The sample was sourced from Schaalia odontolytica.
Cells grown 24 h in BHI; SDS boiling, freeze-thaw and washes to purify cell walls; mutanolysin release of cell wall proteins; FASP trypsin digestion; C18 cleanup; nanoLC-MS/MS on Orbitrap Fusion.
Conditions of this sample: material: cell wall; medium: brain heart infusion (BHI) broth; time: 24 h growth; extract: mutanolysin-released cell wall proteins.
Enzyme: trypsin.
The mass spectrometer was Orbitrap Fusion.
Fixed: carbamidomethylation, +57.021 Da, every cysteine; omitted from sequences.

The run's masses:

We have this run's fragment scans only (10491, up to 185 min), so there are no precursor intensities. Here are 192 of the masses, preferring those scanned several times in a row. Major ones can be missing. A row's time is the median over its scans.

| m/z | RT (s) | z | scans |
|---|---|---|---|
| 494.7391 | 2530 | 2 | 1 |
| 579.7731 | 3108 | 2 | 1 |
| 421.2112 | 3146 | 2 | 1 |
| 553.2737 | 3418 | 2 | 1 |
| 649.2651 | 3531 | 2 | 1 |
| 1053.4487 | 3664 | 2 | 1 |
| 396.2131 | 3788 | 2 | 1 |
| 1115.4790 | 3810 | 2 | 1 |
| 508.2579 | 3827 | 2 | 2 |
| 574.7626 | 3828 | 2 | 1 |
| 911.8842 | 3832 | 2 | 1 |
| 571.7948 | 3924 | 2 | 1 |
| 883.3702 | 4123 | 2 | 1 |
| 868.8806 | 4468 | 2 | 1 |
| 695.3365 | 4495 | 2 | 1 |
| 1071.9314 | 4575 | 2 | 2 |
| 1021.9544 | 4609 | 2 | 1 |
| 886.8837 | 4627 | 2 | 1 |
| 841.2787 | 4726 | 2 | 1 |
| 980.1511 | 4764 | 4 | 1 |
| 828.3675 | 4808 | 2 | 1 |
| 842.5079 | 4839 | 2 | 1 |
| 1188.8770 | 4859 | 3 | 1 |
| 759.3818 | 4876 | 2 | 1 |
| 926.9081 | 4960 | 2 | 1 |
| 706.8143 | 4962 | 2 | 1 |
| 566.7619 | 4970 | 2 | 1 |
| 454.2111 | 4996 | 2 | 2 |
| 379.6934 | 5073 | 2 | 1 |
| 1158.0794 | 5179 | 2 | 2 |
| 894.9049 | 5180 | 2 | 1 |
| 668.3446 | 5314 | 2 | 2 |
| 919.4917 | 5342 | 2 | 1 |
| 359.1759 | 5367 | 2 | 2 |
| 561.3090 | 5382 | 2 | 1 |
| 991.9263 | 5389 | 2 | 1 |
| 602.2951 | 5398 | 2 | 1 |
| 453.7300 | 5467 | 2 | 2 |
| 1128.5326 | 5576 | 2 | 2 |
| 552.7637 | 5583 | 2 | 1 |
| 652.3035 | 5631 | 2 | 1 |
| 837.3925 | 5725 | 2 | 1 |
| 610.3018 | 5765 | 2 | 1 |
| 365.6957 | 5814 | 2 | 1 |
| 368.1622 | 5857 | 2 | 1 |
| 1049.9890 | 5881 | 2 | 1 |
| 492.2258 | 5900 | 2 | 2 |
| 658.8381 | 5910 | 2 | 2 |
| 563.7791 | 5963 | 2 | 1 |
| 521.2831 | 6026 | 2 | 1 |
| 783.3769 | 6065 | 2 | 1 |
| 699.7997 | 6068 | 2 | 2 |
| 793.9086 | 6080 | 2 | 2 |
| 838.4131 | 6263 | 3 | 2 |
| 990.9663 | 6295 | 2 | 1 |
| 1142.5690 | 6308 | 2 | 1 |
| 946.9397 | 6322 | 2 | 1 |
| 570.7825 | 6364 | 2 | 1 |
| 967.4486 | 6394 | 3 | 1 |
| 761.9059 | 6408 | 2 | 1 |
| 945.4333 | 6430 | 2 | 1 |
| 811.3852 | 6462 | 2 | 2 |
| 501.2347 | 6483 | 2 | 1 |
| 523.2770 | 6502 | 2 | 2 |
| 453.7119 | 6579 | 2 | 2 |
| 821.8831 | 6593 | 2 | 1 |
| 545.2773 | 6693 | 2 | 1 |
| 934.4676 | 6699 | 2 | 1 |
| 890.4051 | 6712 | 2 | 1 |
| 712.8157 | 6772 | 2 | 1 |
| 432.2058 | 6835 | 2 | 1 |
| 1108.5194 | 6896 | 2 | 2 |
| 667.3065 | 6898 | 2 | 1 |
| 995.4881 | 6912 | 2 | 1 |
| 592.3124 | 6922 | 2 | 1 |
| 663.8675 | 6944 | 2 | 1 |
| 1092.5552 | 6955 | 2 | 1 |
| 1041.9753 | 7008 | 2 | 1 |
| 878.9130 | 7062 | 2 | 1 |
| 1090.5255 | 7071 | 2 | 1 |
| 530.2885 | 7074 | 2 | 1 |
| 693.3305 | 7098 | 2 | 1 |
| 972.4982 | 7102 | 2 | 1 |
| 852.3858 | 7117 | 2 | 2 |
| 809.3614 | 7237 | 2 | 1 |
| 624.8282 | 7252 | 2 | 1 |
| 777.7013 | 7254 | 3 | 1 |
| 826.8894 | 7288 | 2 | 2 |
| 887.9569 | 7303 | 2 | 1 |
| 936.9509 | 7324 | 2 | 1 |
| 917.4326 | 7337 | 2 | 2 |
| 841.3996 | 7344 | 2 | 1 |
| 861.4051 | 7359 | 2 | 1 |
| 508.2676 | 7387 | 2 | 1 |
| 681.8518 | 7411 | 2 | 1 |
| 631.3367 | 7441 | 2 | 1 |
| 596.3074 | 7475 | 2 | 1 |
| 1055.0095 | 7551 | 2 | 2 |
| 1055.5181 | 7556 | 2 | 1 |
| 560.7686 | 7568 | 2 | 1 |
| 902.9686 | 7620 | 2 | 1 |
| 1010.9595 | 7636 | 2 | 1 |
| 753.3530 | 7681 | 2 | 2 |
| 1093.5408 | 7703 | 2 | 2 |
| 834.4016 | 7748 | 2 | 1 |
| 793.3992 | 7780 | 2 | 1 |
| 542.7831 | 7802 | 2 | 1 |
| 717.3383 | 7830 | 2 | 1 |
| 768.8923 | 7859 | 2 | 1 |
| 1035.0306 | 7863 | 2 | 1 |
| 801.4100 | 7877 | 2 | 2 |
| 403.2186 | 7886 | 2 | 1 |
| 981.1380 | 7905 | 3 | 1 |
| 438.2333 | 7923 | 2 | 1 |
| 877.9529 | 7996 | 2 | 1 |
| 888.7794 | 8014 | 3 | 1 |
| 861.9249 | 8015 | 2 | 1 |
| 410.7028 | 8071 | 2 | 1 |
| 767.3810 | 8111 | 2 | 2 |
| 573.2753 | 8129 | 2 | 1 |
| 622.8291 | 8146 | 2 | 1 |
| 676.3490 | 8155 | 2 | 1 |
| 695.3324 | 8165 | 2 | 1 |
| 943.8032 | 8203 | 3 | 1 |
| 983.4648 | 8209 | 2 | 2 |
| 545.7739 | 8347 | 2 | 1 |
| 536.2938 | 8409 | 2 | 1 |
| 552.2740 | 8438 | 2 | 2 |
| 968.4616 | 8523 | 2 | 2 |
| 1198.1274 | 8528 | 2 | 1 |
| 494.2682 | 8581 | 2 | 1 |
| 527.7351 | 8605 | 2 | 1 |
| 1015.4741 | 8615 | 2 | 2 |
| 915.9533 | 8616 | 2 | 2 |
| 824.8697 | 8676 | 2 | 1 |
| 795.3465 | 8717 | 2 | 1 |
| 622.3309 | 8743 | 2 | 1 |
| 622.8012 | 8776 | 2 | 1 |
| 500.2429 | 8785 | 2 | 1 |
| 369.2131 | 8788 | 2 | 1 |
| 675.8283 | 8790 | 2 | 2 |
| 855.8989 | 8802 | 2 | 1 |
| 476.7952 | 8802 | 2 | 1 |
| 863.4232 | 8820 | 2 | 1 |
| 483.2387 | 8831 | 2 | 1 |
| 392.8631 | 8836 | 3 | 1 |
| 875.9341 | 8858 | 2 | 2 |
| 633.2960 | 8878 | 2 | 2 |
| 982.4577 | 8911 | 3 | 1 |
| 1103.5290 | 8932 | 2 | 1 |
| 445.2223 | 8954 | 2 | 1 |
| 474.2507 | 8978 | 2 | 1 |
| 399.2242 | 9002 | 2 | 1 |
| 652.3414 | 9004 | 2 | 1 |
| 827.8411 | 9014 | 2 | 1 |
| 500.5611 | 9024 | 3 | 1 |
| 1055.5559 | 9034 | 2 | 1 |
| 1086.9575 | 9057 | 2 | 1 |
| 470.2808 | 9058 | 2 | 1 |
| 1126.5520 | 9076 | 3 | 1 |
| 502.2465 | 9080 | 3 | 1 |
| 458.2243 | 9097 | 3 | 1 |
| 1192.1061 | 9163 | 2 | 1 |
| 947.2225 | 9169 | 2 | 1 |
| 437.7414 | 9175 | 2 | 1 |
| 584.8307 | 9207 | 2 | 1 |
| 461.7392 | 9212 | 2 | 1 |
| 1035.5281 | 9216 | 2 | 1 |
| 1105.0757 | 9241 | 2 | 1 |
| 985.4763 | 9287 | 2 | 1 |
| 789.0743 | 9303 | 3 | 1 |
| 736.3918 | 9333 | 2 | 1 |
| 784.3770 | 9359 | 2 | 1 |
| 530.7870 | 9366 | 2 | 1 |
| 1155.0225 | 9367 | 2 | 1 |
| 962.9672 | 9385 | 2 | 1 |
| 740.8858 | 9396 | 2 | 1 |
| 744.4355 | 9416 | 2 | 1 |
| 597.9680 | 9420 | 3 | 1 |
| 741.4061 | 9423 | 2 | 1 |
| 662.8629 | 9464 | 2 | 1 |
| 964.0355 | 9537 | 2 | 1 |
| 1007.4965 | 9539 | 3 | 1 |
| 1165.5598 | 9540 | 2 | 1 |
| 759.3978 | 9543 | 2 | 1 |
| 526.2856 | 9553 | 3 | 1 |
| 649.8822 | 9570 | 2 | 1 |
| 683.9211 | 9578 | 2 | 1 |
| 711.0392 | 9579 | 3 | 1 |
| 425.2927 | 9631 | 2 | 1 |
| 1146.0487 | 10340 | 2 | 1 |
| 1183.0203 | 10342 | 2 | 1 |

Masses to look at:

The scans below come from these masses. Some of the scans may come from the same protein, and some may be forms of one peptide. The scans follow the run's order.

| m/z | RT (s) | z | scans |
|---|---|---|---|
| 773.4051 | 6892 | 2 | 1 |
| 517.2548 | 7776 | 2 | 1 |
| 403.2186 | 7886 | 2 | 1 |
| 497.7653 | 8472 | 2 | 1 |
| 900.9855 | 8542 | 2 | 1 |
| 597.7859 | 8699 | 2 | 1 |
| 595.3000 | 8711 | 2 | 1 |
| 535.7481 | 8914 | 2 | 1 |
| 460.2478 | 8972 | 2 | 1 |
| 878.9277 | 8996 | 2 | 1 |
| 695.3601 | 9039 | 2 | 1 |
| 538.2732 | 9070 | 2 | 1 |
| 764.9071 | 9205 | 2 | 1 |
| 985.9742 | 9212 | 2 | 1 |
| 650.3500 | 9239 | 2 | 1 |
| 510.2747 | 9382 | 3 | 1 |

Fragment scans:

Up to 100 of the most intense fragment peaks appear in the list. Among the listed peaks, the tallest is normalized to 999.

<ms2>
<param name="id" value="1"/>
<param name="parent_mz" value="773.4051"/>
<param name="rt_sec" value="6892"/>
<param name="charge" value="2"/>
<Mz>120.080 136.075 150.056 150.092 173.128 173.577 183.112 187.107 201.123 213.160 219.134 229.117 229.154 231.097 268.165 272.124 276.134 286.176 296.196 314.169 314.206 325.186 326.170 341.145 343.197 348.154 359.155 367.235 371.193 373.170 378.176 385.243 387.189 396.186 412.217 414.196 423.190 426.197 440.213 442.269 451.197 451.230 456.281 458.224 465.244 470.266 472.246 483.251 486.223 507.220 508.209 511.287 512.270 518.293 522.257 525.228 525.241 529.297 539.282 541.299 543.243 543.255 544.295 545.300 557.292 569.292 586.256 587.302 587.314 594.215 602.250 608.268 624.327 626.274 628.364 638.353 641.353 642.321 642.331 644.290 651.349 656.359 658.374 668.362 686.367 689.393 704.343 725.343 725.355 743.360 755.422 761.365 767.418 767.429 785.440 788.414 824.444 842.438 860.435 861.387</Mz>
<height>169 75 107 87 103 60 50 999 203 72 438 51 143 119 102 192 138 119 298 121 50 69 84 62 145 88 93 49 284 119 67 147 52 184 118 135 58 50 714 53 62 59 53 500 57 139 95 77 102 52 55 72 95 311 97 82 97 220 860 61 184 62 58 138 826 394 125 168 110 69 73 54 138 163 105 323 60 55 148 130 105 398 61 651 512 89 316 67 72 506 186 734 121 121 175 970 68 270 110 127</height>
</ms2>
Possible peptides: {"VTLASDVVGPSATETV": 0.99}
From: Phosphoglycerate kinase (pgk, A0A0V8RR38)
Peaks accounted for: 219.134 -> y2; 704.343 -> y7; 761.365 -> y8; 860.435 -> y9; 201.123 -> b2; 314.206 -> b3; 385.243 -> b4; 587.302 -> b6; 686.367 -> b7; 785.440 -> b8; 743.360 -> y8-H2O; 183.112 -> b2-H2O; 296.196 -> b3-H2O; 367.235 -> b4-H2O; 569.292 -> b6-H2O; 668.362 -> b7-H2O; 767.429 -> b8-H2O; 824.444 -> b9-H2O; 173.128 -> a2; 658.374 -> a7; 268.165 -> int TLA-H2O; 286.176 -> int TLA; 314.169 -> int DVV; 371.193 -> int DVVG; 373.170 -> int ASDV; 387.189 -> int LASD

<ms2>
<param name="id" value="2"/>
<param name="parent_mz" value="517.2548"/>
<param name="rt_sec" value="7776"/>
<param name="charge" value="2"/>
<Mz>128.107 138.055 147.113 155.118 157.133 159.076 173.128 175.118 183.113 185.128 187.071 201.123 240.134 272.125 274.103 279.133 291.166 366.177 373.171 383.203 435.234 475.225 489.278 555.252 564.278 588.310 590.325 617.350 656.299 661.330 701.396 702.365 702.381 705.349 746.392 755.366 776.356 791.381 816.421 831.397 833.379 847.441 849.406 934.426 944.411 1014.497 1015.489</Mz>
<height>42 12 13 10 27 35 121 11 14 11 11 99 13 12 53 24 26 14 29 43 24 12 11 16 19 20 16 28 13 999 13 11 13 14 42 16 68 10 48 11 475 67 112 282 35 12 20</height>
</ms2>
Possible peptides: {"VTGDPERPY": 0.90}
From: Phosphoglycerate kinase (pgk, A0A0V8RR38)
Peaks accounted for: 279.133 -> y2; 435.234 -> y3; 564.278 -> y4; 661.330 -> y5; 776.356 -> y6; 833.379 -> y7; 934.426 -> y8; 201.123 -> b2; 373.171 -> b4; 755.366 -> b7; 183.113 -> b2-H2O; 240.134 -> b3-H2O; 173.128 -> a2; 159.076 -> int TG; 274.103 -> int TGD; 383.203 -> int PER

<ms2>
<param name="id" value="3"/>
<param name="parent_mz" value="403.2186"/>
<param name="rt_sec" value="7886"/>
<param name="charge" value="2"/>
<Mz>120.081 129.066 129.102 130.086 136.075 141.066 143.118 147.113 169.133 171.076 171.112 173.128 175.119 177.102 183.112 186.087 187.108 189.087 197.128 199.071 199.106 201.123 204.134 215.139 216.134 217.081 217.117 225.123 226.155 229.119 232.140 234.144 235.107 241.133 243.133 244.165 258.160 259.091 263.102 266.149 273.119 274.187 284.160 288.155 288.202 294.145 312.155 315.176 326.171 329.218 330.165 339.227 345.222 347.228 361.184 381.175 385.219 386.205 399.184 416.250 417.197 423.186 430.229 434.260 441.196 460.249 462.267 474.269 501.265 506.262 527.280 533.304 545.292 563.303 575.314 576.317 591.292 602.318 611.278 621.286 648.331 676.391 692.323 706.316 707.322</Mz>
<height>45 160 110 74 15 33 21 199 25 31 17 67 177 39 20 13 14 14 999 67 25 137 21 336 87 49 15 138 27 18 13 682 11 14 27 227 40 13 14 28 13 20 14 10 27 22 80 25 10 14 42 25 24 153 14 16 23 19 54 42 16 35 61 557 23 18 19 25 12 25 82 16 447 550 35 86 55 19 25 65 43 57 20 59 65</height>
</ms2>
Possible peptides: {"EIESLSK": 0.99}
From: Phosphoglycerate kinase (pgk, A0A0V8RR38)
Peaks accounted for: 147.113 -> y1; 234.144 -> y2; 347.228 -> y3; 434.260 -> y4; 563.303 -> y5; 676.391 -> y6; 243.133 -> b2; 129.102 -> y1-H2O; 130.086 -> y1-NH3; 216.134 -> y2-H2O; 217.117 -> y2-NH3; 329.218 -> y3-H2O; 416.250 -> y4-H2O; 545.292 -> y5-H2O; 225.123 -> b2-H2O; 441.196 -> b4-H2O; 215.139 -> a2; 173.128 -> int SL-CO; 183.112 -> int SL-H2O; 189.087 -> int ES-CO; 199.071 -> int ES-H2O; 201.123 -> int SL; 217.081 -> int ES; 288.155 -> int SLS; 312.155 -> int IES-H2O; 330.165 -> int IES; 417.197 -> int ESLS

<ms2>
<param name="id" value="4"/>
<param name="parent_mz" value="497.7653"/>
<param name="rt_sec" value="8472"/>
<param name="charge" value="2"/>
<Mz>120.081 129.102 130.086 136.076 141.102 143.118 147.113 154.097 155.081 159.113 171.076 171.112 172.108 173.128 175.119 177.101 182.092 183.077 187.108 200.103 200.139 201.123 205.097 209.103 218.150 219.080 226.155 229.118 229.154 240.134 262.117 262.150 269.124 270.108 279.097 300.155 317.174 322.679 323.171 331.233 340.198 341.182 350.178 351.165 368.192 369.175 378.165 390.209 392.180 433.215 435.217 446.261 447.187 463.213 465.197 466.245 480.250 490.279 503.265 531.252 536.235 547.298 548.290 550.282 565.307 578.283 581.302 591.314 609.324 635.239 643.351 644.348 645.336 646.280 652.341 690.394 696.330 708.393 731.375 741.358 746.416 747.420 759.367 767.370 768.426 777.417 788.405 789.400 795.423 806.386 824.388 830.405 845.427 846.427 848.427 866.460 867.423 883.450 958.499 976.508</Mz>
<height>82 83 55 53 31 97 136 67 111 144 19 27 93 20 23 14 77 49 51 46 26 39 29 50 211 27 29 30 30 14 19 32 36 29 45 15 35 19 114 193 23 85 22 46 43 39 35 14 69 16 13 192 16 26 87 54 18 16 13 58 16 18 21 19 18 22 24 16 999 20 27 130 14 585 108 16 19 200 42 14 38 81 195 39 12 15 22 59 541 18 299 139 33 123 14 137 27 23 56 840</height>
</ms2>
Possible peptides: {"QASVYDIAK": 0.99}
From: Phosphoglycerate kinase (pgk, A0A0V8RR38)
Peaks accounted for: 147.113 -> y1; 218.150 -> y2; 331.233 -> y3; 446.261 -> y4; 609.324 -> y5; 708.393 -> y6; 795.423 -> y7; 866.460 -> y8; 200.103 -> b2; 129.102 -> y1-H2O; 130.086 -> y1-NH3; 200.139 -> y2-H2O; 201.123 -> y2-NH3; 591.314 -> y5-H2O; 777.417 -> y7-H2O; 182.092 -> b2-H2O; 183.077 -> b2-NH3; 269.124 -> b3-H2O; 270.108 -> b3-NH3; 368.192 -> b4-H2O; 369.175 -> b4-NH3; 531.252 -> b5-H2O; 646.280 -> b6-H2O; 759.367 -> b7-H2O; 830.405 -> b8-H2O; 172.108 -> a2; 159.113 -> int SV-CO; 187.108 -> int SV; 229.118 -> int DI; 279.097 -> int YD; 300.155 -> int DIA; 378.165 -> int VYD; 392.180 -> int YDI; 465.197 -> int SVYD; 136.076 -> imm(Y)

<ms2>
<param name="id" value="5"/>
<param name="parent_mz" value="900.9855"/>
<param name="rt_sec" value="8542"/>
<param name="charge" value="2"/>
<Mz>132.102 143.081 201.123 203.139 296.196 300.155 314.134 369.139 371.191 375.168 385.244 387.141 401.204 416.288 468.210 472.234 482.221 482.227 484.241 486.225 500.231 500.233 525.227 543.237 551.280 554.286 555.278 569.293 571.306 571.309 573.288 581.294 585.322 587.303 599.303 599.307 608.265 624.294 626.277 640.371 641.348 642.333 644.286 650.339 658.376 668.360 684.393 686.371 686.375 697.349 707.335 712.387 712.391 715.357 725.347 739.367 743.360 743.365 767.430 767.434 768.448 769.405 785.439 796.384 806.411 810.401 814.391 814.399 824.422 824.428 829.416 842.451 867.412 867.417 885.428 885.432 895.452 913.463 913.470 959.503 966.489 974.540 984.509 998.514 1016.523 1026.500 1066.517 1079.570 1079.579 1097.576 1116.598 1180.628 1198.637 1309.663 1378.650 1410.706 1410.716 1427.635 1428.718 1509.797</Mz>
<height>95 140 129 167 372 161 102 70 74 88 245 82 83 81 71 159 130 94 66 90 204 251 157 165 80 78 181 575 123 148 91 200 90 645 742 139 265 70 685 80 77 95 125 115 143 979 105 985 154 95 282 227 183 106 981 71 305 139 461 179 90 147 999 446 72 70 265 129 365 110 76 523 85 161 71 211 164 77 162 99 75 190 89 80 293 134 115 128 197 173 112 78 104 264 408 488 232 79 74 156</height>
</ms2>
Against scan 1, the neutral mass is about 255.16 Da heavier. Recurring here: that scan's b2, b4, b6, b7 and b8. Shifted by that mass: scan 1's y7 to 959.503 (y10 here), y8 to 1016.523 (y11 here).
Possible peptides: {"VTLASDVVGPSATETVAAL": 0.99}
From: Phosphoglycerate kinase (pgk, A0A0V8RR38)
Peaks accounted for: 132.102 -> y1; 203.139 -> y2; 959.503 -> y10; 1016.523 -> y11; 201.123 -> b2; 385.244 -> b4; 587.303 -> b6; 686.371 -> b7; 785.439 -> b8; 1097.576 -> b12; 1198.637 -> b13; 1428.718 -> b15; 585.322 -> y6-H2O; 998.514 -> y11-H2O; 296.196 -> b3-H2O; 569.293 -> b6-H2O; 668.360 -> b7-H2O; 767.430 -> b8-H2O; 1079.570 -> b12-H2O; 1180.628 -> b13-H2O; 1309.663 -> b14-H2O; 1410.716 -> b15-H2O; 658.376 -> a7; 371.191 -> int DVVG; 401.204 -> int SDVV

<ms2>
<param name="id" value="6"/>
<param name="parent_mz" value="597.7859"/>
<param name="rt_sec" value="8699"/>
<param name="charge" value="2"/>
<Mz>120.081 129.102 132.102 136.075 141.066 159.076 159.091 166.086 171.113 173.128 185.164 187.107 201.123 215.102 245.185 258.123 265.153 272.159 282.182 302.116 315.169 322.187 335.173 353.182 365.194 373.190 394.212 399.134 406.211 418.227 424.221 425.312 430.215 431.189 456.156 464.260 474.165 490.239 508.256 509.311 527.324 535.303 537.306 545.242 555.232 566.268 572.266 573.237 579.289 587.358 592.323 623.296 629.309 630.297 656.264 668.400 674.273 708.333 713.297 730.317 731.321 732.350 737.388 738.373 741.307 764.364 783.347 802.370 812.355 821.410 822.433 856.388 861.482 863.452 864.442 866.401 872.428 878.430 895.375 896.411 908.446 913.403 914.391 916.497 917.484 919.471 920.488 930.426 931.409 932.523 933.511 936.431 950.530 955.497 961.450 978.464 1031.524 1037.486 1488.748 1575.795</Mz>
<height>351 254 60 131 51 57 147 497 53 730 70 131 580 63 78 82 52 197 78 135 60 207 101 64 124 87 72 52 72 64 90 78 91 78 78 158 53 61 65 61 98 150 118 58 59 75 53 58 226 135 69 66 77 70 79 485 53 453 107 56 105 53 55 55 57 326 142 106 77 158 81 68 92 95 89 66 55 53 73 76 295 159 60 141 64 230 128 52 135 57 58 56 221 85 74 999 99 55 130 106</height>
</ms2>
Possible peptides: {"TVAWNGPM(+15.99)GVF": 0.99}
From: Phosphoglycerate kinase (pgk, A0A0V8RR38)
Peaks accounted for: 166.086 -> y1; 265.153 -> y2; 566.268 -> y5; 623.296 -> y6; 201.123 -> b2; 272.159 -> b3; 629.309 -> b6; 930.426 -> b9; 708.333 -> b7-H2O; 913.403 -> b9-NH3; 173.128 -> a2; 302.116 -> int GPM(+15.99); 120.081 -> imm(F); 159.091 -> imm(W)

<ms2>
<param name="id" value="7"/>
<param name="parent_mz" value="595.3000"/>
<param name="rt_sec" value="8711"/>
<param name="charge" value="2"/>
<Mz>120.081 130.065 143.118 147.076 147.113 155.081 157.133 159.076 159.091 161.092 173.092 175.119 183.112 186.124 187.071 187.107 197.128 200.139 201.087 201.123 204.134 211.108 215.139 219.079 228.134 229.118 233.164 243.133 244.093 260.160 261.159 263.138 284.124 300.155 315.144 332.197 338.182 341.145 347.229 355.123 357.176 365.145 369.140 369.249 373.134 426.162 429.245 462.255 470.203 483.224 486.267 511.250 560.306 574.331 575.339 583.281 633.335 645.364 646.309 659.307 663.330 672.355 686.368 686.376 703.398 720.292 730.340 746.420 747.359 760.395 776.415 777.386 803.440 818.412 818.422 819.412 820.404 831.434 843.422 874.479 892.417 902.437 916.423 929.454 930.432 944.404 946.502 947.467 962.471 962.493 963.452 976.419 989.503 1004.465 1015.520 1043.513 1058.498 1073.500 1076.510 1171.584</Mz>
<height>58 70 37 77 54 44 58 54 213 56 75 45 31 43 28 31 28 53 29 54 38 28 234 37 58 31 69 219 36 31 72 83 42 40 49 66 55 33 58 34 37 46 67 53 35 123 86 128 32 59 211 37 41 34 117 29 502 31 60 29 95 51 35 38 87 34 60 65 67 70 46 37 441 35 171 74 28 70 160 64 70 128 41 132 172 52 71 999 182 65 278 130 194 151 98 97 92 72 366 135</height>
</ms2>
Possible peptides: {"LEEDQIDTVK": 0.99}
From: Phosphoglycerate kinase (pgk, A0A0V8RR38)
Peaks accounted for: 147.113 -> y1; 347.229 -> y3; 462.255 -> y4; 575.339 -> y5; 703.398 -> y6; 818.422 -> y7; 947.467 -> y8; 1076.510 -> y9; 243.133 -> b2; 686.368 -> y6-NH3; 929.454 -> y8-H2O; 930.432 -> y8-NH3; 1058.498 -> y9-H2O; 215.139 -> a2; 355.123 -> int EDQ-H2O; 357.176 -> int DQI; 373.134 -> int EDQ

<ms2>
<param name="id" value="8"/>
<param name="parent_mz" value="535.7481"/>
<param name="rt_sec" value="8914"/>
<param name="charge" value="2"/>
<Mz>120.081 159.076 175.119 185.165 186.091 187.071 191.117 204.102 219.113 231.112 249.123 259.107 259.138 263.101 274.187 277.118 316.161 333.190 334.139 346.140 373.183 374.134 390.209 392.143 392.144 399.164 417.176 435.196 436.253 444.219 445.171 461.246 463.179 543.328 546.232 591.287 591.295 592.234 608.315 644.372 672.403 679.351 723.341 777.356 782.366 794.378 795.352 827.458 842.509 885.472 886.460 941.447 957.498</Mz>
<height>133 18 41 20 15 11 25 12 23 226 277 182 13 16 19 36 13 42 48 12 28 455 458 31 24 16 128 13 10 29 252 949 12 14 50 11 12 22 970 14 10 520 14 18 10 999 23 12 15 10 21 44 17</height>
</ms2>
Possible peptides: {"EFDAFAGGTR": 0.99}
From: Phosphoglycerate kinase (pgk, A0A0V8RR38)
Peaks accounted for: 175.119 -> y1; 333.190 -> y3; 390.209 -> y4; 461.246 -> y5; 608.315 -> y6; 679.351 -> y7; 794.378 -> y8; 941.447 -> y9; 277.118 -> b2; 392.144 -> b3; 463.179 -> b4; 259.138 -> y2-NH3; 316.161 -> y3-NH3; 373.183 -> y4-NH3; 444.219 -> y5-NH3; 591.287 -> y6-NH3; 777.356 -> y8-NH3; 259.107 -> b2-H2O; 374.134 -> b3-H2O; 445.171 -> b4-H2O; 592.234 -> b5-H2O; 249.123 -> a2; 159.076 -> int GT; 187.071 -> int DA; 191.117 -> int AF-CO; 219.113 -> int AF; 263.101 -> int FD; 334.139 -> int FDA; 120.081 -> imm(F)

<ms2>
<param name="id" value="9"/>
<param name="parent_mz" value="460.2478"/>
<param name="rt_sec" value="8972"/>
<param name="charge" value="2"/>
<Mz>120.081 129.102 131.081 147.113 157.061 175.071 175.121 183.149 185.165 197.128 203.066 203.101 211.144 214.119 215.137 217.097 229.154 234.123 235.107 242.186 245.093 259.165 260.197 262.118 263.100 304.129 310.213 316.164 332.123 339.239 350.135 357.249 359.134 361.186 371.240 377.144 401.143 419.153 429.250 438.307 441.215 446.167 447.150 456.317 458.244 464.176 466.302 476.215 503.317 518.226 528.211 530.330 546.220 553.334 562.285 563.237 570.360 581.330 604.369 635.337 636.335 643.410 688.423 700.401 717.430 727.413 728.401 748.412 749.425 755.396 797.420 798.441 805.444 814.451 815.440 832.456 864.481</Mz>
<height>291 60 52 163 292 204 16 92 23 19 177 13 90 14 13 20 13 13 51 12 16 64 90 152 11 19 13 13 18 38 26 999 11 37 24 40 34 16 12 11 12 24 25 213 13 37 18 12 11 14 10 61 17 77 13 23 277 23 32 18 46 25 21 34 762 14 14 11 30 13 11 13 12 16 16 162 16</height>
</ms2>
Possible peptides: {"SDFNVPLK": 0.99}
From: Phosphoglycerate kinase (pgk, A0A0V8RR38)
Peaks accounted for: 147.113 -> y1; 260.197 -> y2; 357.249 -> y3; 456.317 -> y4; 570.360 -> y5; 717.430 -> y6; 832.456 -> y7; 203.066 -> b2; 350.135 -> b3; 464.176 -> b4; 129.102 -> y1-H2O; 242.186 -> y2-H2O; 339.239 -> y3-H2O; 438.307 -> y4-H2O; 553.334 -> y5-NH3; 700.401 -> y6-NH3; 814.451 -> y7-H2O; 332.123 -> b3-H2O; 446.167 -> b4-H2O; 447.150 -> b4-NH3; 546.220 -> b5-NH3; 175.071 -> a2; 183.149 -> int PL-CO; 197.128 -> int VP; 211.144 -> int PL; 214.119 -> int NV; 234.123 -> int FN-CO; 235.107 -> int DF-CO; 262.118 -> int FN; 263.100 -> int DF; 310.213 -> int VPL; 361.186 -> int FNV; 377.144 -> int DFN; 476.215 -> int DFNV; 120.081 -> imm(F)

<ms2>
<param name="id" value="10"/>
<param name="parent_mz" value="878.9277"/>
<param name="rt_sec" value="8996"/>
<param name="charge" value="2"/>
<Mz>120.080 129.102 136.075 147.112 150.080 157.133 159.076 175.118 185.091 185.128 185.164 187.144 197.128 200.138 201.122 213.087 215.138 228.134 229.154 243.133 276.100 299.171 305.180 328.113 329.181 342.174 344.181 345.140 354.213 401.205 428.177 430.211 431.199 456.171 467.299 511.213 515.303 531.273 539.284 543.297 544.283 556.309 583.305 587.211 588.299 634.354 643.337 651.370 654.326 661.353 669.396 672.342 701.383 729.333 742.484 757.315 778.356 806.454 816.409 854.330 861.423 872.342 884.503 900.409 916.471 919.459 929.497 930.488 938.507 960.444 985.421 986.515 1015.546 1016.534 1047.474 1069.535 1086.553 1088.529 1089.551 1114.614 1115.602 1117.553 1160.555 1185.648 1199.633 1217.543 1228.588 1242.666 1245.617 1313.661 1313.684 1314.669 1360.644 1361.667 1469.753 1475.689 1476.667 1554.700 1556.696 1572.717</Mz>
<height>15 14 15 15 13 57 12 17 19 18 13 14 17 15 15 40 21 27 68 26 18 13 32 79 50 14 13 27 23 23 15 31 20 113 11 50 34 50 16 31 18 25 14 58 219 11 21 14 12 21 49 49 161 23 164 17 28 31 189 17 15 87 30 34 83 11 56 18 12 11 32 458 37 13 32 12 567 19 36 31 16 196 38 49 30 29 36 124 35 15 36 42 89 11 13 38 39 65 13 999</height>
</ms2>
Possible peptides: {"AIPDDQMGLDIGPESAK": 0.99}
From: Phosphoglycerate kinase (pgk, A0A0V8RR38)
Peaks accounted for: 147.112 -> y1; 305.180 -> y3; 531.273 -> y5; 588.299 -> y6; 701.383 -> y7; 816.409 -> y8; 929.497 -> y9; 986.515 -> y10; 1117.553 -> y11; 1245.617 -> y12; 1360.644 -> y13; 1475.689 -> y14; 1572.717 -> y15; 185.128 -> b2; 129.102 -> y1-H2O; 200.138 -> y2-H2O; 201.122 -> y2-NH3; 1228.588 -> y12-NH3; 729.333 -> y14-H2O 2+; 1554.700 -> y15-H2O; 778.356 -> y15-NH3 2+; 157.133 -> a2; 159.076 -> int SA; 185.091 -> int PD-CO; 213.087 -> int PD; 328.113 -> int PDD; 430.211 -> int QMGL; 456.171 -> int PDDQ; 587.211 -> int PDDQM

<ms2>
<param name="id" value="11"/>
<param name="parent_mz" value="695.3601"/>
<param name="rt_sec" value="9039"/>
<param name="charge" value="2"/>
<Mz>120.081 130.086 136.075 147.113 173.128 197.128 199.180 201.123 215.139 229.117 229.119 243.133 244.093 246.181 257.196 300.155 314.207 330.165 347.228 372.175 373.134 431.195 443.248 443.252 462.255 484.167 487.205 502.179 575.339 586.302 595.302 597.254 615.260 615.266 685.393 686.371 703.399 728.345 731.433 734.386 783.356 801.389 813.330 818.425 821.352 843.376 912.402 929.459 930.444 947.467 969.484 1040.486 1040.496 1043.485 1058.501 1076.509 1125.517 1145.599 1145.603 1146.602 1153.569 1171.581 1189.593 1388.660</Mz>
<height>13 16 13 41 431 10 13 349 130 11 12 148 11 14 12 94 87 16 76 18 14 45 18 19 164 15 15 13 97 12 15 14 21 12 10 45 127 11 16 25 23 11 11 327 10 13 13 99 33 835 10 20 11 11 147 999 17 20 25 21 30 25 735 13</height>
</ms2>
Compared with scan 7, this peptide measures about 200.12 Da heavier. The peaks in common include that scan's y1, y3, y4, y5, y6, y7, y8 and y9. Moved by the same mass: scan 7's b2 to 443.248 (b4 here).
Possible peptides: {"SLLEEDQIDTVK": 0.99}
From: Phosphoglycerate kinase (pgk, A0A0V8RR38)
Peaks accounted for: 147.113 -> y1; 246.181 -> y2; 347.228 -> y3; 462.255 -> y4; 575.339 -> y5; 703.399 -> y6; 818.425 -> y7; 947.467 -> y8; 1076.509 -> y9; 1189.593 -> y10; 595.302 -> y10 2+; 201.123 -> b2; 314.207 -> b3; 443.248 -> b4; 1043.485 -> b9; 130.086 -> y1-NH3; 685.393 -> y6-H2O; 686.371 -> y6-NH3; 929.459 -> y8-H2O; 930.444 -> y8-NH3; 1058.501 -> y9-H2O; 1171.581 -> y10-H2O; 173.128 -> a2; 215.139 -> int LE-CO; 229.117 -> int ID; 243.133 -> int LE; 244.093 -> int DQ; 330.165 -> int IDT; 372.175 -> int LEE; 373.134 -> int EDQ; 487.205 -> int LEED; 502.179 -> int EEDQ

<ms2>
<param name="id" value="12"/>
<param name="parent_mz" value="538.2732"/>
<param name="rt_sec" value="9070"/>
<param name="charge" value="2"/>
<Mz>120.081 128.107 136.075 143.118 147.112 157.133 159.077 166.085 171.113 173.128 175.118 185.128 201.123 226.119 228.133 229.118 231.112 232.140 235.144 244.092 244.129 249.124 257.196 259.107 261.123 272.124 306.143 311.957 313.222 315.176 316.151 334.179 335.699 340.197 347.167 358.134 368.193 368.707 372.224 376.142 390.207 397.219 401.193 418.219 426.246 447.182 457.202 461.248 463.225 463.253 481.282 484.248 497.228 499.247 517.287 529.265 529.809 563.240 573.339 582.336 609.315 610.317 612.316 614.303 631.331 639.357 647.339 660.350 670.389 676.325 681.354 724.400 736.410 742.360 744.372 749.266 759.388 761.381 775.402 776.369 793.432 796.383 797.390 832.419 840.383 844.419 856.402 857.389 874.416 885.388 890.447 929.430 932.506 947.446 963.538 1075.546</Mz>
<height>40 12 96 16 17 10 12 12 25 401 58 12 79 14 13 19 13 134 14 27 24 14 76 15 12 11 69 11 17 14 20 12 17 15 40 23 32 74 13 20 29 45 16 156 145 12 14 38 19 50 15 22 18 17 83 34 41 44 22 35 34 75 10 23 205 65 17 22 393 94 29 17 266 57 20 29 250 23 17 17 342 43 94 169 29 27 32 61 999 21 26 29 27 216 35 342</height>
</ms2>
Possible peptides: {"KDGVITDDGR": 0.90}
From: Phosphoglycerate kinase (pgk, A0A0V8RR38)
Peaks accounted for: 175.118 -> y1; 232.140 -> y2; 347.167 -> y3; 563.240 -> y5; 676.325 -> y6; 775.402 -> y7; 832.419 -> y8; 947.446 -> y9; 244.129 -> b2; 929.430 -> y9-H2O; 226.119 -> b2-H2O; 529.265 -> precursor-H2O 2+

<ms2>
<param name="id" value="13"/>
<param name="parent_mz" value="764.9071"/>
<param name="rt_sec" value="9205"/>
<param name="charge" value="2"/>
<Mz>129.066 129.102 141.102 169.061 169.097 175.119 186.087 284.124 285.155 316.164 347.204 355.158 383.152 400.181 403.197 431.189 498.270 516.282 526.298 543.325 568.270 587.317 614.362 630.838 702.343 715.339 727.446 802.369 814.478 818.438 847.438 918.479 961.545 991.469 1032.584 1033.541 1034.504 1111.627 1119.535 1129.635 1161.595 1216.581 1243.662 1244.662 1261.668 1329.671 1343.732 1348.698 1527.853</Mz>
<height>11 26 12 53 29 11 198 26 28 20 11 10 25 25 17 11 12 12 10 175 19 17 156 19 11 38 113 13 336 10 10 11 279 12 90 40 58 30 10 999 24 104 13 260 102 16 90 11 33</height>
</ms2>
Possible peptides: {"GQVDPAFSLAPVATR": 0.99}
From: Phosphoglycerate kinase (pgk, A0A0V8RR38)
Peaks accounted for: 175.119 -> y1; 347.204 -> y3; 543.325 -> y5; 614.362 -> y6; 727.446 -> y7; 814.478 -> y8; 961.545 -> y9; 1032.584 -> y10; 1129.635 -> y11; 1244.662 -> y12; 1343.732 -> y13; 186.087 -> b2; 285.155 -> b3; 400.181 -> b4; 568.270 -> b6; 715.339 -> b7; 802.369 -> b8; 526.298 -> y5-NH3; 1111.627 -> y11-H2O; 169.061 -> b2-NH3; 383.152 -> b4-NH3; 141.102 -> int PA-CO; 169.097 -> int PA; 284.124 -> int DPA; 316.164 -> int PAF; 403.197 -> int PAFS; 431.189 -> int DPAF; 516.282 -> int PAFSL; 587.317 -> int PAFSLA

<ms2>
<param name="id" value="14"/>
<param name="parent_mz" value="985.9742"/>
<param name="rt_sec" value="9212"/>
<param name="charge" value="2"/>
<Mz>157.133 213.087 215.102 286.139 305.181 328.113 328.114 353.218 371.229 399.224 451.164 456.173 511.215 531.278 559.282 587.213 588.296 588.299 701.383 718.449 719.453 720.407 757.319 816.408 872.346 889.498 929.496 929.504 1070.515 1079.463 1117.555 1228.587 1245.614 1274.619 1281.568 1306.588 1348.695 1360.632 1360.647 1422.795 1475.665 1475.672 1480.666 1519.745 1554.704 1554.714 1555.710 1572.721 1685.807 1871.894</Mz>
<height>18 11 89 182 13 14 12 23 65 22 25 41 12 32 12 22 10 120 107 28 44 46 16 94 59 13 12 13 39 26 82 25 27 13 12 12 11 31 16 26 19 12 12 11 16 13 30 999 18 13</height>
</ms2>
Compared with scan 10, the neutral mass is about 214.09 Da heavier. The peaks in common include that scan's y7, y8, y9, y11, y12, y13, y14 and y15. Shifted by that mass: that scan's b2 to 399.224 (b4 here).
Possible peptides: {"VDAIPDDQMGLDIGPESAK": 0.99}
From: Phosphoglycerate kinase (pgk, A0A0V8RR38)
Peaks accounted for: 305.181 -> y3; 531.278 -> y5; 588.299 -> y6; 701.383 -> y7; 816.408 -> y8; 929.496 -> y9; 1117.555 -> y11; 559.282 -> y11 2+; 1245.614 -> y12; 1360.647 -> y13; 1475.665 -> y14; 1572.721 -> y15; 1685.807 -> y16; 215.102 -> b2; 286.139 -> b3; 399.224 -> b4; 1228.587 -> y12-NH3; 1554.714 -> y15-H2O; 371.229 -> a4; 213.087 -> int PD; 328.114 -> int PDD; 456.173 -> int PDDQ; 587.213 -> int PDDQM

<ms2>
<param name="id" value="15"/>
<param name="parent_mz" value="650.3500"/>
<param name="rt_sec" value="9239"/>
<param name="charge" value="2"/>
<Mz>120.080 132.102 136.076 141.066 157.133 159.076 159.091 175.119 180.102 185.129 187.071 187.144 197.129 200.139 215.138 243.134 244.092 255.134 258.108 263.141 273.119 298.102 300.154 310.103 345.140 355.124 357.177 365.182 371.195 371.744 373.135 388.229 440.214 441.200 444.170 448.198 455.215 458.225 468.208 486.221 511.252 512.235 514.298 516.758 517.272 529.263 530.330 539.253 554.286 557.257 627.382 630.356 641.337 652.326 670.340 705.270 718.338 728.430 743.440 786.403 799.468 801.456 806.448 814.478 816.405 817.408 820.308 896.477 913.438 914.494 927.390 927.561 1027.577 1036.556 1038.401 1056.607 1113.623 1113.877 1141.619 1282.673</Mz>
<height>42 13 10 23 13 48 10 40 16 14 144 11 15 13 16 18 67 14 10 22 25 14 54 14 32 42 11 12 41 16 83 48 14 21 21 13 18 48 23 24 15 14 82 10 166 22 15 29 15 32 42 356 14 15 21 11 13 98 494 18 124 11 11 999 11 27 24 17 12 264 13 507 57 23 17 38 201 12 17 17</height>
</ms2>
Possible peptides: {"GEGEIALLENVR": 0.99}
From: Phosphoglycerate kinase (pgk, A0A0V8RR38)
Peaks accounted for: 175.119 -> y1; 388.229 -> y3; 517.272 -> y4; 630.356 -> y5; 743.440 -> y6; 814.478 -> y7; 927.561 -> y8; 1056.607 -> y9; 1113.623 -> y10; 187.071 -> b2; 244.092 -> b3; 373.135 -> b4; 486.221 -> b5; 557.257 -> b6; 670.340 -> b7; 355.124 -> b4-H2O; 468.208 -> b5-H2O; 652.326 -> b7-H2O; 159.076 -> a2; 345.140 -> a4; 458.225 -> a5; 529.263 -> a6; 641.337 -> precursor-H2O 2+; 157.133 -> int IA-CO; 185.129 -> int IA; 215.138 -> int EI-CO; 243.134 -> int EI; 300.154 -> int GEI; 357.177 -> int LEN; 371.195 -> int GEIA

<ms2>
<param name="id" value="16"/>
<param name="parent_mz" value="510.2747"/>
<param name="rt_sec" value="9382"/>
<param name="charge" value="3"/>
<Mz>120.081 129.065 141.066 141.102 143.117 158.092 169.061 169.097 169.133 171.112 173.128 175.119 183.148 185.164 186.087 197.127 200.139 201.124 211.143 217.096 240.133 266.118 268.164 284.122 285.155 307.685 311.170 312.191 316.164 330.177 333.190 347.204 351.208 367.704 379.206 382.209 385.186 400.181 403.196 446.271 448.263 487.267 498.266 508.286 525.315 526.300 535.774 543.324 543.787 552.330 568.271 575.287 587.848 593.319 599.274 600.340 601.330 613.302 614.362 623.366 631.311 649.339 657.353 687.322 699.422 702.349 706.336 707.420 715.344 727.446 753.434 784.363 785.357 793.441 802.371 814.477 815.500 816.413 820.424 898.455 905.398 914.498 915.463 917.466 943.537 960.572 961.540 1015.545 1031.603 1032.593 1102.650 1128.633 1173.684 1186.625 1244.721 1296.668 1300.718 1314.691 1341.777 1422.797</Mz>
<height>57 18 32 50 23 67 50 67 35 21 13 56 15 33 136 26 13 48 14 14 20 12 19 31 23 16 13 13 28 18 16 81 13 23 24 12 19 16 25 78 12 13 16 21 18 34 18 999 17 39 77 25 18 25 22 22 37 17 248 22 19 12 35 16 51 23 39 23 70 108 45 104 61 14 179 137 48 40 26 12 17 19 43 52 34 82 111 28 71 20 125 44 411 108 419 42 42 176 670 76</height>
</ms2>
Same neutral mass as scan 13, in a different charge state, but 3 min later. Shared peaks include scan 13's b8, y1, y3, y5, y6, y7, y8 and y9.
Possible peptides: {"GQVDPAFSLAPVATR": 0.99}
From: Phosphoglycerate kinase (pgk, A0A0V8RR38)
Peaks accounted for: 175.119 -> y1; 347.204 -> y3; 446.271 -> y4; 543.324 -> y5; 614.362 -> y6; 307.685 -> y6 2+; 727.446 -> y7; 814.477 -> y8; 961.540 -> y9; 186.087 -> b2; 285.155 -> b3; 400.181 -> b4; 568.271 -> b6; 715.344 -> b7; 802.371 -> b8; 915.463 -> b9; 330.177 -> y3-NH3; 525.315 -> y5-H2O; 526.300 -> y5-NH3; 943.537 -> y9-H2O; 508.286 -> y10-NH3 2+; 169.061 -> b2-NH3; 784.363 -> b8-H2O; 158.092 -> a2; 141.102 -> int PA-CO; 143.117 -> int VA-CO; 169.097 -> int PA; 169.133 -> int PV-CO; 171.112 -> int VA; 173.128 -> int SL-CO; 197.127 -> int PV; 201.124 -> int SL; 268.164 -> int APV; 284.122 -> int DPA; 316.164 -> int PAF; 403.196 -> int PAFS; 120.081 -> imm(F)

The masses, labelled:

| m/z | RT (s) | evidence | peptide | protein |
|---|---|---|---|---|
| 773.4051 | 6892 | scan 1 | VTLASDVVGPSATETV | pgk |
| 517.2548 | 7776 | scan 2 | VTGDPERPY | pgk |
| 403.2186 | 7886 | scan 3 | EIESLSK | pgk |
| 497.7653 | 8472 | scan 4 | QASVYDIAK | pgk |
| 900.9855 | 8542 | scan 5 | VTLASDVVGPSATETVAAL | pgk |
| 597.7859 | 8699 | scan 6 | TVAWNGPM(+15.99)GVF | pgk |
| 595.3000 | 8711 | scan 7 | LEEDQIDTVK | pgk |
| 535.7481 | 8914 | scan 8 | EFDAFAGGTR | pgk |
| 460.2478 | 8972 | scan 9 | SDFNVPLK | pgk |
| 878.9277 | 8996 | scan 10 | AIPDDQMGLDIGPESAK | pgk |
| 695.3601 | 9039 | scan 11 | SLLEEDQIDTVK | pgk |
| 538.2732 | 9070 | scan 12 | KDGVITDDGR | pgk |
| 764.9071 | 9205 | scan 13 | GQVDPAFSLAPVATR | pgk |
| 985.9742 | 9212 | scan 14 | VDAIPDDQMGLDIGPESAK | pgk |
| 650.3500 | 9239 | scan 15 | GEGEIALLENVR | pgk |
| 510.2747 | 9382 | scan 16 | GQVDPAFSLAPVATR | pgk |

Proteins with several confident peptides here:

- Scans 1, 2, 3, 4, 5, 6, 7, 8, 9, 10, 11, 12, 13, 14, 15 and 16: 15 peptides of Phosphoglycerate kinase (pgk, A0A0V8RR38). These scans cover residues 19-35, 64-78, 87-117, 156-164, 177-192, 239-250, 286-304 and 315-335 of its 396 residues.